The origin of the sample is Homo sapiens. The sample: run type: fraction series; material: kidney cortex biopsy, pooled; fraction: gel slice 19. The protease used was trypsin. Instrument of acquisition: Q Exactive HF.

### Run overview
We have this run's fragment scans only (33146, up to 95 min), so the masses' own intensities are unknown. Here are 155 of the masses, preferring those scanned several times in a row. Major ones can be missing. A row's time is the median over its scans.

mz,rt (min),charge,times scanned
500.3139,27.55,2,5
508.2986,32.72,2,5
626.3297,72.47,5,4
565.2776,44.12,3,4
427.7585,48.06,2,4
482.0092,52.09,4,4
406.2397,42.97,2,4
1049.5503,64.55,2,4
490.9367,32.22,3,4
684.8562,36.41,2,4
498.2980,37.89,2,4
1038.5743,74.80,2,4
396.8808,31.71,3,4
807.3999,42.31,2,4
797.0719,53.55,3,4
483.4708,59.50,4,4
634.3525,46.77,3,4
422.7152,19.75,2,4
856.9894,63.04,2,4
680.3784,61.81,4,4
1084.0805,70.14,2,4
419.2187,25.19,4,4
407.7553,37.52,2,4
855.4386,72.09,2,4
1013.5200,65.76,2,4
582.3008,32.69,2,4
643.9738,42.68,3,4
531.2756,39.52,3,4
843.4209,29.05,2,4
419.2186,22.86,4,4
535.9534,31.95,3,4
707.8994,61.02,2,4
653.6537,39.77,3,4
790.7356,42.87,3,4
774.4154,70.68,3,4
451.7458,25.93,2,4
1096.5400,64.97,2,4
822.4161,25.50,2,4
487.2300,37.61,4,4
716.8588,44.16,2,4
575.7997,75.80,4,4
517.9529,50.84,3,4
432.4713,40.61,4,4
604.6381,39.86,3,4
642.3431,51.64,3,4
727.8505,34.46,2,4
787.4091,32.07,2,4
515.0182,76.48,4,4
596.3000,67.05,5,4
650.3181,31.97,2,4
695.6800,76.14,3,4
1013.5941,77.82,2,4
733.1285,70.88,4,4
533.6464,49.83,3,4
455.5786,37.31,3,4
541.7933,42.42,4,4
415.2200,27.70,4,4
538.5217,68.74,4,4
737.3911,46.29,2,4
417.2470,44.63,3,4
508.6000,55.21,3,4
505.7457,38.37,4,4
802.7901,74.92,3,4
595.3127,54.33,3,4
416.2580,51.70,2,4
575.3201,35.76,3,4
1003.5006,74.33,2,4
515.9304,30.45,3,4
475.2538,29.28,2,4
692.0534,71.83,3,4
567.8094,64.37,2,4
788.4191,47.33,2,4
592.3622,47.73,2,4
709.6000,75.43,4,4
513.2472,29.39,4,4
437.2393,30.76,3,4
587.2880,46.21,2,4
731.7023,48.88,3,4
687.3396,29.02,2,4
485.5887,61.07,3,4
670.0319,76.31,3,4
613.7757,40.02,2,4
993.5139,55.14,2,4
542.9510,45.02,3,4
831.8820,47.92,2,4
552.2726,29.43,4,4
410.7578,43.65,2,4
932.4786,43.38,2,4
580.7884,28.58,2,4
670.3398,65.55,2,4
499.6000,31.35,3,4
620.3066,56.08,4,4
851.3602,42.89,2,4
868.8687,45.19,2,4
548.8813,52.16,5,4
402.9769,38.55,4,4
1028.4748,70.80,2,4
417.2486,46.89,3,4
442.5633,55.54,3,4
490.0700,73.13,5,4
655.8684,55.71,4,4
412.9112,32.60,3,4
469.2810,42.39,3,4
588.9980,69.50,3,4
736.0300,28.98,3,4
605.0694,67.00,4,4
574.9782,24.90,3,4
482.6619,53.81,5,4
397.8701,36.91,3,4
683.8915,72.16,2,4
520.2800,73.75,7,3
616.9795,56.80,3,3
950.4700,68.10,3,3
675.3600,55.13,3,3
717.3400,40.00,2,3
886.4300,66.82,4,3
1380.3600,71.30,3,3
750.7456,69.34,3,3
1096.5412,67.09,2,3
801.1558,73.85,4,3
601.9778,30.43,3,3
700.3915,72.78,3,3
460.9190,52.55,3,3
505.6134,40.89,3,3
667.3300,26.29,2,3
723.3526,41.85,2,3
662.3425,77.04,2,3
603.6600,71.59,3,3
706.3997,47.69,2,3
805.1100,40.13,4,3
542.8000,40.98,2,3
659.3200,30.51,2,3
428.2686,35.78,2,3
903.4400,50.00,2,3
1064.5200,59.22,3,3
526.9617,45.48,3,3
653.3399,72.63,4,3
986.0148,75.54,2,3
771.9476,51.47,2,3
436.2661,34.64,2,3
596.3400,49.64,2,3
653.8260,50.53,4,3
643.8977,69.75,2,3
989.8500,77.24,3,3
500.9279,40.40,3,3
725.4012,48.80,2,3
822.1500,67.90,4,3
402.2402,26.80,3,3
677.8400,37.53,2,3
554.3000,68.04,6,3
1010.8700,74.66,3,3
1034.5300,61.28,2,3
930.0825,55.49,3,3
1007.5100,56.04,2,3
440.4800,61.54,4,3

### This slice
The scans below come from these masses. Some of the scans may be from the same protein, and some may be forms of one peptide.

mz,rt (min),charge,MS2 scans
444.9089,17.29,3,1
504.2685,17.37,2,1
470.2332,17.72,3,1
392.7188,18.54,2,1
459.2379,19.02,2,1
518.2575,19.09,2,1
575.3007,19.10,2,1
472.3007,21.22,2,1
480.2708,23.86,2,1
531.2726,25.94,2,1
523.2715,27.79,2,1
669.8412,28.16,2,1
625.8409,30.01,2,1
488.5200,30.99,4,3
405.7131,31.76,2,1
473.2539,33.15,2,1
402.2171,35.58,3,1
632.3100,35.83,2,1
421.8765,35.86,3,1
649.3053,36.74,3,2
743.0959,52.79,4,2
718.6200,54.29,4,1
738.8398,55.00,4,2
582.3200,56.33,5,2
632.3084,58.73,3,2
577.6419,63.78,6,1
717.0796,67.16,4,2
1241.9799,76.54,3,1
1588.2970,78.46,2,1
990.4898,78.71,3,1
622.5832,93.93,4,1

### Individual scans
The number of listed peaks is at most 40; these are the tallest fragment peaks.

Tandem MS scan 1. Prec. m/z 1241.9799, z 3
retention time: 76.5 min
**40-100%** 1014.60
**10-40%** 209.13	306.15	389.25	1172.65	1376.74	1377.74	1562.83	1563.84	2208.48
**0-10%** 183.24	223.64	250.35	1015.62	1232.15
Putative peptide: FASYINNDMVLQKEPAGAVIWGFGTPGATVTVTLR 60%
Protein: Sialate O-acetylesterase (SIAE, Q9HAT2), if the peptide is right
Interpreted peaks:
ion	m/z
y10+	1014.60
y14+ isotope	1377.74
y14+	1376.74
y12+	1172.65
y15+ isotope	1563.84
b3+	306.15
y3+	389.25
y15+	1562.83

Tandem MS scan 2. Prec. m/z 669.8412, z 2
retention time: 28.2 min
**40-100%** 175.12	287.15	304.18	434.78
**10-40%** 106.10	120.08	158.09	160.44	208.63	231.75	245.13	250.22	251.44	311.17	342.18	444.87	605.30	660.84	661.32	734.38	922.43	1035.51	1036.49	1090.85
Putative peptide: FRLTSESTNQR 99%
Protein: Transmembrane emp24 domain-containing protein 4 (TMED4, Q7Z7H5)
Interpreted peaks:
ion	m/z
y1+	175.12
b2-NH3+	287.15
b2+	304.18
y9+	1035.51
b6+	734.38
y8+	922.43
b9+	1036.49
precursor-NH3++	661.32
precursor-H2O++	660.84
y1-NH3+	158.09
y5+	605.30
immonium F	120.08

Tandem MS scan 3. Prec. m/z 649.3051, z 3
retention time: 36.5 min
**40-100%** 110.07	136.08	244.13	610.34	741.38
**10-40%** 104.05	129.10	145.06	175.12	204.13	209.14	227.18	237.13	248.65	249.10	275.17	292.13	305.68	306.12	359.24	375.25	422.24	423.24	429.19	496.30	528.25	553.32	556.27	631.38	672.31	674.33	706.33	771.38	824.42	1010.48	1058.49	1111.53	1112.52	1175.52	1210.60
Putative peptide: SGVYQHVTGEM[+15.9949]MGGHAIR 95%
Protein: Cathepsin B (CTSB, P07858)
Interpreted peaks:
ion	m/z
y6+	610.34
immonium Y	136.08
y7+	741.38
immonium H	110.07
b3+	244.13
y11-CH4SO+	1111.53
y1+	175.12
y3+	359.24
y5+	553.32
internal HV	237.13
internal HV-CO	209.14
y4++	248.65
internal YQ	292.13
y13++	706.33
b10+	1058.49
internal YQH	429.19
y10-CH4SO+	1010.48
b7+	771.38
y11+	1175.52
immonium M	104.05
b6+	672.31
y8-CH4SO+	824.42
internal VYQH	528.25
y6++	305.68
y4+	496.30
y12-CH4SO+	1210.60
b2+	145.06

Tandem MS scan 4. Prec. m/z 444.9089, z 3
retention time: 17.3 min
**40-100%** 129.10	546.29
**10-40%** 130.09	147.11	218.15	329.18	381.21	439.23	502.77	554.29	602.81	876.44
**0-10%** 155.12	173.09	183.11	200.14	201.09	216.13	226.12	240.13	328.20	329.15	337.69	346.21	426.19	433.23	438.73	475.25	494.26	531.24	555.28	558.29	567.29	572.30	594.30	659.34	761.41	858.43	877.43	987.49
Putative peptide: KPKSSENKESAK 90%
Protein: Probable C-mannosyltransferase DPY19L4 (DPY19L4, Q7Z388)
Interpreted peaks:
ion	m/z
y1-H2O+	129.10
y11++	602.81
precursor-NH3+++	439.23
y1+	147.11
y1-NH3+	130.09
b6++	329.18
y2+	218.15
b10++	558.29
y6-NH3+	659.34
y2-H2O+	200.14
y11-NH3++	594.30

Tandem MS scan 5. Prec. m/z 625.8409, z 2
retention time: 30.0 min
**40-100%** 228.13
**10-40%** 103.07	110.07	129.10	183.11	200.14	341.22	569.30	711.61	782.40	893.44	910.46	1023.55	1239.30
Putative peptide: AVGLQPAGDVNLP 90%
Protein: Outer kinetochore KNL1 complex subunit ZWINT (ZWINT, O95229)
Interpreted peaks:
ion	m/z
b3+	228.13
y10+	1023.55
y9+	910.46
y8+	782.40
a3+	200.14
b4+	341.22
y9-NH3+	893.44

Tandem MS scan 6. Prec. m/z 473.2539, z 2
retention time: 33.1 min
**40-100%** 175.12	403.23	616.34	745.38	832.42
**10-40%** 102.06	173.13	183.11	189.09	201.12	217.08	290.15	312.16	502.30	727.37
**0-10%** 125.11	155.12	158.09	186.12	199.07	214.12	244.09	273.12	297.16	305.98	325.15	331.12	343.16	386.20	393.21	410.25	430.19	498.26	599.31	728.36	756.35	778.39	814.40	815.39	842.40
Putative peptide: LSENVIDR 99%
Protein: MICOS complex subunit MIC19 (CHCHD3, Q9NX63)
Interpreted peaks:
ion	m/z
y7+	832.42
y6+	745.38
y5+	616.34
y1+	175.12
y3+	403.23
a2+	173.13
b2+	201.12
y4+	502.30
y2+	290.15
b2-H2O+	183.11
y6-H2O+	727.37
immonium E	102.06
internal SE-CO	189.09
internal SE	217.08
b3-H2O+	312.16
y5-NH3+	599.31
internal SE-H2O	199.07
y2-NH3+	273.12
internal EN	244.09
y7-H2O+	814.40
internal ENV	343.16
y7-NH3+	815.39
internal SEN	331.12
internal SENV	430.19
internal ENV-H2O	325.15
internal NV	214.12
y3-NH3+	386.20
y6-NH3+	728.36
internal NV-CO	186.12
y1-NH3+	158.09

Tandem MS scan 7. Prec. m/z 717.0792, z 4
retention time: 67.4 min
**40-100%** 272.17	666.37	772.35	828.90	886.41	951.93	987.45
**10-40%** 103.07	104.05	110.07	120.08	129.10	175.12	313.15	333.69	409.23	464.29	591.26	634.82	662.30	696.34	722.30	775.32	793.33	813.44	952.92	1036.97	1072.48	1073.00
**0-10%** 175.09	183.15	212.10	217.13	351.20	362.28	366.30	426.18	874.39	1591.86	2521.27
Putative peptide: MPNTFMAVAMDLC[+57.0215]DRDSPFGSIHPR 98%
Protein: Sialate O-acetylesterase (SIAE, Q9HAT2)
Interpreted peaks:
ion	m/z
y17++	987.45
y15++	886.41
y6+	666.37
y14++	828.90
y16++	951.93
y13++	772.35
y2+	272.17
b7+	793.33
immonium M	104.05
immonium H	110.07
y18++	1036.97
y3+	409.23
b5+	591.26
y1+	175.12
internal PNTFMA	662.30
y7+	813.44
y11++	634.82
immonium F	120.08
y6++	333.69
b6+	722.30
b7-H2O+	775.32
internal PN	212.10
b8-H2O+	874.39
b4-H2O+	426.18

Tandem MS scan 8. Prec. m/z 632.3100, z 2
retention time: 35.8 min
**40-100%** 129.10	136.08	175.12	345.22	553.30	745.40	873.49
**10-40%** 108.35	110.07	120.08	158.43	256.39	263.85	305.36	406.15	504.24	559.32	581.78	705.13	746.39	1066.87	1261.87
Putative peptide: TC[+57.0215]EKWVDGIR 99%
Protein: Serine hydrolase BPHL (BPHL, Q86WA6)
Interpreted peaks:
ion	m/z
y6+	745.40
y1+	175.12
y3+	345.22
y7+	873.49
y5+	559.32
y9++	581.78

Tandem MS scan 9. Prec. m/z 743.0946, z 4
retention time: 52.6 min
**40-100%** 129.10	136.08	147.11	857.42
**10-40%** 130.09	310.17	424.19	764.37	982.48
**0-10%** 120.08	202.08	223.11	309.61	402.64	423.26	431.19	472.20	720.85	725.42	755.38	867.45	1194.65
Putative peptide: QDKHYGYNSYSVSNSEKDIMAEIYK 90%
Protein: Cathepsin B (CTSB, P07858)
Interpreted peaks:
ion	m/z
immonium Y	136.08
y1-H2O+	129.10
y15++	857.42
y1+	147.11
y2+	310.17
y8+	982.48
y13++	764.37
y1-NH3+	130.09
y7+	867.45
y12++	720.85
y3+	423.26

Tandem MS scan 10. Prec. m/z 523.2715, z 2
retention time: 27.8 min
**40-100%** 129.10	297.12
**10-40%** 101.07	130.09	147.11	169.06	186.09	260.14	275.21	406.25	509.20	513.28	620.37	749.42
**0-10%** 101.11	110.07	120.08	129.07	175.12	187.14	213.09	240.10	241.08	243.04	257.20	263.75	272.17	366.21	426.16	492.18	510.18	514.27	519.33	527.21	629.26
Putative peptide: [-17.0265]-QGQETIMKK 99%
Protein: Sialate O-acetylesterase (SIAE, Q9HAT2)
Interpreted peaks:
ion	m/z
y1-H2O+	129.10
b3+	297.12
y2+	275.21
y1+	147.11
b5-H2O+	509.20
y3+	406.25
y1-NH3+	130.09
y5+	620.37
internal GQ	186.09
immonium Q	101.07
internal MK	260.14
b2+	169.06
y6+	749.42
y4+	519.33
precursor-H2O++	514.27
b5+	527.21
b4+	426.16
b5-NH3+	510.18
y2-H2O+	257.20
y6-H2O++	366.21
immonium K	101.11

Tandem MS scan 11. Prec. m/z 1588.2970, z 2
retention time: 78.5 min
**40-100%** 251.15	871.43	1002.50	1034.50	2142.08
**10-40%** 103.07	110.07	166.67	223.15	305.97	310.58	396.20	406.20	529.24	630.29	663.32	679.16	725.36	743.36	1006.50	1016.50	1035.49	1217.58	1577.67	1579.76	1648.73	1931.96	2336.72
Putative peptide: HLYDTLQYPIGLIASSWGGTPIEAWSSGR 90%
Protein: Sialate O-acetylesterase (SIAE, Q9HAT2)
Interpreted peaks:
ion	m/z
b8+	1034.50
b7+	871.43
b2+	251.15
y21+	2142.08
y9+	1002.50
a8+	1006.50
y6+	663.32
b4+	529.24
a2+	223.15
b3-H2O+	396.20
b6+	743.36
b6-H2O+	725.36
immonium H	110.07
y12+	1217.58
precursor-NH3++	1579.76
y19+	1931.96
b8-H2O+	1016.50
b5+	630.29
y4+	406.20

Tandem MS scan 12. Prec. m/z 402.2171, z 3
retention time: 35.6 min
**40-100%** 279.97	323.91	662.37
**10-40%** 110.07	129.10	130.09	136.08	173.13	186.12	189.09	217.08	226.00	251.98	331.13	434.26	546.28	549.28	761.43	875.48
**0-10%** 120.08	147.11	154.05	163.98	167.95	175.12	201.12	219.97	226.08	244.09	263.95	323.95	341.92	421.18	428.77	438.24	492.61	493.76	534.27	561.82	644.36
Compared with scan 6, the neutral mass is about 259.14 Da heavier. Recurring here: scan 6's b2+. Moved by the same mass: scan 6's y1+ to 434.26 (y3+ here), y2+ to 549.28 (y4+ here), y3+ to 662.37 (y5+ here), y4+ to 761.43 (y6+ here), y5+ to 875.48 (y7+ here).
Putative peptide: LSENVIDRMK 99%
Protein: MICOS complex subunit MIC19 (CHCHD3, Q9NX63)
Interpreted peaks:
ion	m/z
y5+	662.37
y4+	549.28
y1-H2O+	129.10
y7+	875.48
internal SEN	331.13
y3+	434.26
y6+	761.43
y9++	546.28
a2+	173.13
y1-NH3+	130.09
y1+	147.11
y7++	438.24
y8-H2O++	493.76
b2+	201.12

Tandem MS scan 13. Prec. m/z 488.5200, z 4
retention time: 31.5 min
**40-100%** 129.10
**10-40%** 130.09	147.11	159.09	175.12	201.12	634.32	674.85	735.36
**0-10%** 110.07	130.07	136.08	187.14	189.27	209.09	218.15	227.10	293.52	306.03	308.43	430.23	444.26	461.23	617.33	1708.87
Putative peptide: no confident match

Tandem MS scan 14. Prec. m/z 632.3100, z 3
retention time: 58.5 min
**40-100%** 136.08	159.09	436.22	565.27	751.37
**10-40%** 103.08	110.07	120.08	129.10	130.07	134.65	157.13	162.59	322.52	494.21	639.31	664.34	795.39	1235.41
Putative peptide: TAHSELVGYWSVEFGGR 90%
Protein: Protein NipSnap homolog 3A (NIPSNAP3A, Q9UFN0)
Interpreted peaks:
ion	m/z
immonium W	159.09
y5+	565.27
immonium Y	136.08
y7+	751.37
y4+	436.22
immonium H	110.07
immonium F	120.08
b6+	639.31
y6+	664.34
b8+	795.39

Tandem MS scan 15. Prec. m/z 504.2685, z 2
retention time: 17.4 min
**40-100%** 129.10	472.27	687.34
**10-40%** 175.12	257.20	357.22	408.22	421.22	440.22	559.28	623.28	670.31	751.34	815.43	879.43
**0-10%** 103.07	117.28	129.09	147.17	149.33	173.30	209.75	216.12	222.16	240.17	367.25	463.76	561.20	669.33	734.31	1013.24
Putative peptide: KKQSDVM[+15.9949]R 99%
Protein: Large ribosomal subunit protein eL15 (RPL15, P61313)
Interpreted peaks:
ion	m/z
y6-CH4SO+	687.34
y6+	751.34
y5-CH4SO+	559.28
y7-CH4SO+	815.43
y7++	440.22
y7-CH4SO++	408.22
y5+	623.28
y1+	175.12
b2+	257.20
y3+	421.22
y7+	879.43
y3-CH4SO+	357.22
y6-NH3+	734.31
b2-NH3+	240.17
b3-H2O+	367.25

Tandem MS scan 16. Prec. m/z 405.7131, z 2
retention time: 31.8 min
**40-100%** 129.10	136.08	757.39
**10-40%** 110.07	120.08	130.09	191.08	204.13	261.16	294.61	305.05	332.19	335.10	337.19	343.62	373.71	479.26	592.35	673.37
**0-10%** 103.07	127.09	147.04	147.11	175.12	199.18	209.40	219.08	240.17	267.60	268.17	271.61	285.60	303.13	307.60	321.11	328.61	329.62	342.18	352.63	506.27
Putative peptide: M[+15.9949]ALFAGGK 99%
Protein: Transmembrane emp24 domain-containing protein 4 (TMED4, Q7Z7H5)
Interpreted peaks:
ion	m/z
y1-H2O+	129.10
y5+	479.26
a2+	191.08
y4+	332.19
y3+	261.16
precursor-CH4SO++	373.71
immonium F	120.08
y2+	204.13
y6+	592.35
y1-NH3+	130.09
y1+	147.11
b2+	219.08
b3-CH4SO+	268.17

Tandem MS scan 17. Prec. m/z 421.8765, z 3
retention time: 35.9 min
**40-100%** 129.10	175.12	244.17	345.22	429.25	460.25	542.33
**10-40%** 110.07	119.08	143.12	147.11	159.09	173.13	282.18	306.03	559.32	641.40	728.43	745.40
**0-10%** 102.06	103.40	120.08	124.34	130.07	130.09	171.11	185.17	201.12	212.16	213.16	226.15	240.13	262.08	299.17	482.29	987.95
Same neutral mass as scan 8, in a different charge state and at about the same time. The peaks in common include scan 8's y1+, y3+, y5+ and y6+.
Putative peptide: TC[+57.0215]EKWVDGIR 99%
Protein: Serine hydrolase BPHL (BPHL, Q86WA6)
Interpreted peaks:
ion	m/z
y3+	345.22
y4+	460.25
y1+	175.12
y6+	745.40
y5+	559.32
immonium W	159.09
b2+	262.08
immonium E	102.06

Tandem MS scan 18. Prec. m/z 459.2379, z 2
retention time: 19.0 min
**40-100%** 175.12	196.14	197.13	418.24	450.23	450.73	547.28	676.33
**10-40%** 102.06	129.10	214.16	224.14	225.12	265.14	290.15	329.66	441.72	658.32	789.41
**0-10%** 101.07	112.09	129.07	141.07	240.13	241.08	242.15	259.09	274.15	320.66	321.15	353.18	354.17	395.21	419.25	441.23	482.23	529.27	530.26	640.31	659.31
Putative peptide: QLEEKDR 99%
Protein: MICOS complex subunit MIC19 (CHCHD3, Q9NX63)
Interpreted peaks:
ion	m/z
precursor-H2O++	450.23
y5+	676.33
precursor-NH3++	450.73
y1+	175.12
y4+	547.28
y3+	418.24
y5-H2O++	329.66
a2+	214.16
y2+	290.15
immonium E	102.06
b2-H2O+	224.14
y5-H2O+	658.32
b2-NH3+	225.12
y6+	789.41
y4-H2O++	265.14
y4-H2O+	529.27
y5-NH3+	659.31
b3-NH3+	354.17
y6++	395.21
b3-H2O+	353.18
a1+	101.07
b2+	242.15
internal EE-H2O	241.08
immonium R-NH3	112.09
y4++	274.15
b4-H2O+	482.23
y4-NH3+	530.26
internal EE	259.09

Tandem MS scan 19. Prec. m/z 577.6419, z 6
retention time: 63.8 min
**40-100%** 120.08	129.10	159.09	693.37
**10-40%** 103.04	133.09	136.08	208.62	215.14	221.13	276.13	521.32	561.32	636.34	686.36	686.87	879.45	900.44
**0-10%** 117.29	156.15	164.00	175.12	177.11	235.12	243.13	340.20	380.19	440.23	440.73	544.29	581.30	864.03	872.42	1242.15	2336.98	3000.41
Putative peptide: LEKPPKEGVYELATFQMKPGGPALWGDAFKR 90%
Protein: Protein NipSnap homolog 3A (NIPSNAP3A, Q9UFN0)
Interpreted peaks:
ion	m/z
immonium F	120.08
y6+	693.37
immonium W	159.09
y7+	879.45
y13++	686.36
immonium Y	136.08
y4+	521.32
y5+	636.34
internal FQ	276.13
a2+	215.14
b3-H2O++	177.11
b2+	243.13
y1+	175.12
y7++	440.23
y22++	1242.15
internal PGGPA	380.19
internal KPGG	340.20
y15+++	544.29

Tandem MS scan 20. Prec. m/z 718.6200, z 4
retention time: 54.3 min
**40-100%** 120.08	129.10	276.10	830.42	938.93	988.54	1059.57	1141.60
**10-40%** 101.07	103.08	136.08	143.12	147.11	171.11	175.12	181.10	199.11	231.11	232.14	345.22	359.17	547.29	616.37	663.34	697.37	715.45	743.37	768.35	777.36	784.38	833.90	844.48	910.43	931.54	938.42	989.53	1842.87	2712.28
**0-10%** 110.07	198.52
Putative peptide: unknown

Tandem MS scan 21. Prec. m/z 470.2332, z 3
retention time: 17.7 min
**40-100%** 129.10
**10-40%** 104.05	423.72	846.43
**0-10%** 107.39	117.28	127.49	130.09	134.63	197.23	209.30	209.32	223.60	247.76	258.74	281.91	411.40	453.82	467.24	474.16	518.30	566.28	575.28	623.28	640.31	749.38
Putative peptide: MKESSPSGSKSQR 90%
Protein: MICOS complex subunit MIC19 (CHCHD3, Q9NX63)
Interpreted peaks:
ion	m/z
y8++	423.72
y8+	846.43
immonium M	104.05
y11-H2O++	566.28
y11++	575.28
y7+	749.38
y9++	467.24
y4+	518.30

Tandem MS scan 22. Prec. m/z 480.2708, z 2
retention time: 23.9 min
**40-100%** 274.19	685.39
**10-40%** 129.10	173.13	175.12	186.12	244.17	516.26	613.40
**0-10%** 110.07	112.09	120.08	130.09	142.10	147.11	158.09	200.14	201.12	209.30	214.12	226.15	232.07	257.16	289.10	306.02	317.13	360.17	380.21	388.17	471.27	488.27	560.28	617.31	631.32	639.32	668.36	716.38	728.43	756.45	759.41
Putative peptide: SLKAC[+57.0215]GVPK 99%
Protein: Sialate O-acetylesterase (SIAE, Q9HAT2)
Interpreted peaks:
ion	m/z
y1-H2O+	129.10
y2+	244.17
a2+	173.13
y1+	147.11
y6+	631.32
y7+	759.41
y7++	380.21
y2-H2O+	226.15
b7+	716.38
precursor-H2O++	471.27
internal AC[+57.0215]G	289.10
internal AC[+57.0215]GV	388.17
internal C[+57.0215]GV	317.13
b2+	201.12
internal KAC[+57.0215]	360.17
b5+	560.28
y1-NH3+	130.09
b6+	617.31

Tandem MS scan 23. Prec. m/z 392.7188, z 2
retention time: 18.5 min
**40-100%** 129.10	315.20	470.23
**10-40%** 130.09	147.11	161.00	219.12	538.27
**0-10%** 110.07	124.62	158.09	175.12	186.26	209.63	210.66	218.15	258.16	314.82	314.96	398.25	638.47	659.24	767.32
Putative peptide: RTPDPAK 95%
Protein: UPF0690 protein C1orf52 (C1orf52, Q8N6N3)
Interpreted peaks:
ion	m/z
b4+	470.23
y3+	315.20
y1-H2O+	129.10
y1+	147.11
y1-NH3+	130.09
y2+	218.15
b2+	258.16

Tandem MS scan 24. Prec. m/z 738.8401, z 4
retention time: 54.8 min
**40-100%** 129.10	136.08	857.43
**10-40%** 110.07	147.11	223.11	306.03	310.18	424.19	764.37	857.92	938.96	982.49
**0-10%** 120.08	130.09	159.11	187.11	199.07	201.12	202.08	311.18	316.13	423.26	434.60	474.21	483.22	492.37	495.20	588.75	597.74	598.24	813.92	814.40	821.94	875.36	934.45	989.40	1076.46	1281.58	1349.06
Relative to scan 9, the neutral mass is about 17.02 Da lighter. Recurring here: scan 9's y1+, y2+, y3+, y8+, y13++ and y15++.
Putative peptide: [-17.0265]-QDKHYGYNSYSVSNSEKDIMAEIYK 90%
Protein: Cathepsin B (CTSB, P07858)
Interpreted peaks:
ion	m/z
immonium Y	136.08
y1-H2O+	129.10
y15++	857.43
y2+	310.18
y13++	764.37
y1+	147.11
y8+	982.49
immonium H	110.07
y16++	938.96
internal SV-CO	159.11
internal NS	202.08
y1-NH3+	130.09
b7+	875.36
b8+	989.40
internal SV	187.11
y14++	813.92
y3+	423.26
b9+	1076.46
b8++	495.20
b4-H2O+	474.21
a2+	199.07

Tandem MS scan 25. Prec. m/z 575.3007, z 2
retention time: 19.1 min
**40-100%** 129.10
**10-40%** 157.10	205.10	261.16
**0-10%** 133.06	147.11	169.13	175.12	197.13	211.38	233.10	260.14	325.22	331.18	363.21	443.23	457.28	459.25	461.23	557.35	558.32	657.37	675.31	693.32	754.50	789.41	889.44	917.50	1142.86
Putative peptide: TMKGSSTPVKN 99%
Protein: Dynactin subunit 6 (DCTN6, O00399)
Interpreted peaks:
ion	m/z
y2+	261.16
a2+	205.10
y4+	457.28
y9+	917.50
internal PVK	325.22
y8+	789.41
y1+	133.06
b9+	889.44
b7+	693.32
y9++	459.25
b7-H2O+	675.31
y5+	558.32
b2+	233.10

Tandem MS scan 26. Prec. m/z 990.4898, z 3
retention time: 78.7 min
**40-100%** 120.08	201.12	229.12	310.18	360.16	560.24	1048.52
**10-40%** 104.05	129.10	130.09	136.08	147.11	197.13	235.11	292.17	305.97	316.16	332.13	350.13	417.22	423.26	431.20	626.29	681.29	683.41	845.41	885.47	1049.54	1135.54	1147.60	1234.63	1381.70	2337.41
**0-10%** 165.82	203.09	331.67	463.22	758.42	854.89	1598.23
Putative peptide: DIMAEIYKNGPVEGAFSVYSDFLLYK 99%
Protein: Cathepsin B (CTSB, P07858)
Interpreted peaks:
ion	m/z
a2+	201.12
immonium F	120.08
b2+	229.12
y2+	310.18
b3+	360.16
b5+	560.24
b4+	431.20
y10+	1234.63
y3+	423.26
y7+	885.47
y1-H2O+	129.10
y1+	147.11
y5+	683.41
internal FS	235.11
immonium Y	136.08
y1-NH3+	130.09
y11+	1381.70
immonium M	104.05
b10+	1135.54
internal MAE	332.13
internal PV	197.13
y2-H2O+	292.17
y9+	1147.60
internal SDF	350.13
internal MA	203.09
internal SDFL	463.22

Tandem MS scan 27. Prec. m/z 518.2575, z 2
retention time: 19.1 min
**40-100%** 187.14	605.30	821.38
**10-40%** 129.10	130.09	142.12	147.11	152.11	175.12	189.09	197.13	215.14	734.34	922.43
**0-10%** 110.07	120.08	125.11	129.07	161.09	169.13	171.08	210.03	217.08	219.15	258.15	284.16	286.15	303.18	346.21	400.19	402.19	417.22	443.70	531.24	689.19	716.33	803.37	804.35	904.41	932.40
Compared with scan 2, this peptide measures about 303.17 Da lighter. Shared peaks include that scan's y1+, y5+ and y8+.
Putative peptide: LTSESTNQR 99%
Protein: Transmembrane emp24 domain-containing protein 4 (TMED4, Q7Z7H5)
Interpreted peaks:
ion	m/z
y7+	821.38
y5+	605.30
a2+	187.14
y8+	922.43
b2+	215.14
y6+	734.34
internal TS	189.09
b2-H2O+	197.13
y1+	175.12
internal SE	217.08
y3+	417.22
internal TS-H2O	171.08
y7-H2O+	803.37
y7-H2O++	402.19
b3-H2O+	284.16
internal TS-CO	161.09
y2+	303.18
y2-NH3+	286.15
y3-NH3+	400.19
y6-H2O+	716.33
y7-NH3+	804.35
y8-H2O+	904.41

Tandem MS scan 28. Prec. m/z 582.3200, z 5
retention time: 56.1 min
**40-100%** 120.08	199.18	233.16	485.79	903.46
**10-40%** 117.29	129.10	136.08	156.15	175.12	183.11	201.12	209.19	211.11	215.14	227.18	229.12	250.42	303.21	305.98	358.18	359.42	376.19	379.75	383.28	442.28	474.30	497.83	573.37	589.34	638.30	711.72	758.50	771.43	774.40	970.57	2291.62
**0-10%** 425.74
Putative peptide: EVFLPSTPGLGMHVEVKDPDGKVVLSR picked at isotope +1 90%
Protein: Transmembrane emp24 domain-containing protein 4 (TMED4, Q7Z7H5)
Interpreted peaks:
ion	m/z
immonium F	120.08
y9++	485.79
a2+	201.12
b2+	229.12
y4+	474.30
y5+	573.37
y20+++	711.72
b3+	376.19
b3-H2O+	358.18
y9+	970.57
y7++	379.75
y7+	758.50
y1+	175.12
b7+	774.40
b2-H2O+	211.11

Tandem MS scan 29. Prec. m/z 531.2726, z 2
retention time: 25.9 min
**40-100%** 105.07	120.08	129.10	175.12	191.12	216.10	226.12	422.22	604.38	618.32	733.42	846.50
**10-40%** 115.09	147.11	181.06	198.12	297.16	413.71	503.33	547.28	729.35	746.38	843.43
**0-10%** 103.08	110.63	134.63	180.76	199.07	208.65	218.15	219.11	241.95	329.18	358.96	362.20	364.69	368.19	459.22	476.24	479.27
Putative peptide: AFPQAANGSAK 99%
Protein: Acyl-protein thioesterase 2 (LYPLA2, O95372)
Interpreted peaks:
ion	m/z
y7+	618.32
y9++	422.22
internal GSA	216.10
immonium F	120.08
internal PQ	226.12
a2+	191.12
y1-H2O+	129.10
y9+	843.43
y8-NH3+	729.35
y8+	746.38
y9-NH3++	413.71
y1+	147.11
y6+	547.28
internal PQ-CO	198.12
internal PQA	297.16
y2+	218.15
y4+	362.20
y5+	476.24
b2+	219.11
y5-NH3+	459.22
y8-H2O++	364.69

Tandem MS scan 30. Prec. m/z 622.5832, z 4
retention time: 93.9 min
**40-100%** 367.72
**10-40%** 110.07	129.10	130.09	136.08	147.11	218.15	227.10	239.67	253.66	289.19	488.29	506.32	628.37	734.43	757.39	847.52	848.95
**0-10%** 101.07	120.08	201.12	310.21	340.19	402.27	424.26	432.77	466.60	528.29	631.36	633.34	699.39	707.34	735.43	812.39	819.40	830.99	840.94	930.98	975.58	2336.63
Putative peptide: LRVHLDIQVGEHANNYPEIAAK 99%
Protein: Transmembrane emp24 domain-containing protein 4 (TMED4, Q7Z7H5)
Interpreted peaks:
ion	m/z
b6++	367.72
b4+	506.32
y6+	628.37
immonium H	110.07
immonium Y	136.08
y1+	147.11
b6+	734.43
y1-H2O+	129.10
b15++	848.95
y2+	218.15
b8++	488.29
y3+	289.19
internal PE	227.10
y1-NH3+	130.09
b20+++	757.39
b7+	847.52
b4++	253.66
y13++	707.34
y4+	402.27
b7++	424.26
y2-NH3+	201.12
b12+++	466.60
y15-NH3++	812.39
b5++	310.21
immonium Q	101.07
b14+++	528.29
b12++	699.39
b8+	975.58
internal PEI	340.19

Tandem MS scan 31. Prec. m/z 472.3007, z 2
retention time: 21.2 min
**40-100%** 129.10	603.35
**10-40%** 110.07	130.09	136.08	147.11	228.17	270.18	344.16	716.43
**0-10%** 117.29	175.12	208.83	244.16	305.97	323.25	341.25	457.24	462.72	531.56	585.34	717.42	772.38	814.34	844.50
Putative peptide: VKLPSGSKK 70%
Protein: Large ribosomal subunit protein uL2 (RPL8, P62917), if the peptide is right
Interpreted peaks:
ion	m/z
y1-H2O+	129.10
y6+	603.35
y7+	716.43
b2+	228.17
y1+	147.11
y1-NH3+	130.09
b3+	341.25
b3-H2O+	323.25
internal PSGSK	457.24
y6-H2O+	585.34

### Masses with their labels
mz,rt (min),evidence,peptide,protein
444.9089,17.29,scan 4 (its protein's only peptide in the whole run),KPKSSENKESAK,DPY19L4 (rests on one peptide)
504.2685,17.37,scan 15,KKQSDVM[+15.9949]R,RPL15
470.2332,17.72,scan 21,MKESSPSGSKSQR,CHCHD3
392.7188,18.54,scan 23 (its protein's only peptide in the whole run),RTPDPAK,C1orf52 (rests on one peptide)
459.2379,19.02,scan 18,QLEEKDR,CHCHD3
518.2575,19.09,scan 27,LTSESTNQR,TMED4
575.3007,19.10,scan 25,TMKGSSTPVKN,DCTN6
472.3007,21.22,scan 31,VKLPSGSKK (uncertain),"RPL8, if the peptide is right"
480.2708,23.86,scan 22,SLKAC[+57.0215]GVPK,SIAE
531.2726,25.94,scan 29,AFPQAANGSAK,LYPLA2
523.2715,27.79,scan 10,[-17.0265]-QGQETIMKK,SIAE
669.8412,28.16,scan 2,FRLTSESTNQR,TMED4
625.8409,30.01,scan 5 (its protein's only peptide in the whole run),AVGLQPAGDVNLP,ZWINT (rests on one peptide)
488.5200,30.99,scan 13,unassigned,-
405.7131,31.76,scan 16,M[+15.9949]ALFAGGK,TMED4
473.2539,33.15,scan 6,LSENVIDR,CHCHD3
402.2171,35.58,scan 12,LSENVIDRMK,CHCHD3
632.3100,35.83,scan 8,TC[+57.0215]EKWVDGIR,BPHL
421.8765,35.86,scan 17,TC[+57.0215]EKWVDGIR,BPHL
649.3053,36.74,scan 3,SGVYQHVTGEM[+15.9949]MGGHAIR,CTSB
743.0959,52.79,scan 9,QDKHYGYNSYSVSNSEKDIMAEIYK,CTSB
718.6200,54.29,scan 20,unassigned,-
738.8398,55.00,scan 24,[-17.0265]-QDKHYGYNSYSVSNSEKDIMAEIYK,CTSB
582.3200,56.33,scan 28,EVFLPSTPGLGMHVEVKDPDGKVVLSR picked at isotope +1,TMED4
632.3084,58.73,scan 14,TAHSELVGYWSVEFGGR,NIPSNAP3A
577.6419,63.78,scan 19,LEKPPKEGVYELATFQMKPGGPALWGDAFKR,NIPSNAP3A
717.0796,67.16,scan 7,MPNTFMAVAMDLC[+57.0215]DRDSPFGSIHPR,SIAE
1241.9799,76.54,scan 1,FASYINNDMVLQKEPAGAVIWGFGTPGATVTVTLR (uncertain),"SIAE, if the peptide is right"
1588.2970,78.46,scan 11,HLYDTLQYPIGLIASSWGGTPIEAWSSGR,SIAE
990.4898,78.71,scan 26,DIMAEIYKNGPVEGAFSVYSDFLLYK,CTSB
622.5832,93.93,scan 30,LRVHLDIQVGEHANNYPEIAAK,TMED4

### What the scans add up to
- Scans 2, 16, 27, 28 and 30: 5 peptides of Transmembrane emp24 domain-containing protein 4 (TMED4, Q7Z7H5). These scans cover residues 66-92, 121-150 and 184-194 of its 227 residues.
- Scans 3, 9, 24 and 26: 3 peptides of Cathepsin B (CTSB, P07858). These scans cover residues 221-281 of its 339 residues.
- Scans 6, 12, 18 and 21: 4 peptides of MICOS complex subunit MIC19 (CHCHD3, Q9NX63). These scans cover residues 28-48 and 126-132 of its 227 residues.
- Scans 7, 10, 11 and 22: 4 peptides of Sialate O-acetylesterase (SIAE, Q9HAT2). These scans cover residues 63-71, 202-239 and 355-379 of its 523 residues. Scan 1 may belong here too.
- Scans 14 and 19: 2 peptides of Protein NipSnap homolog 3A (NIPSNAP3A, Q9UFN0). These scans cover residues 64-80 and 137-167 of its 247 residues.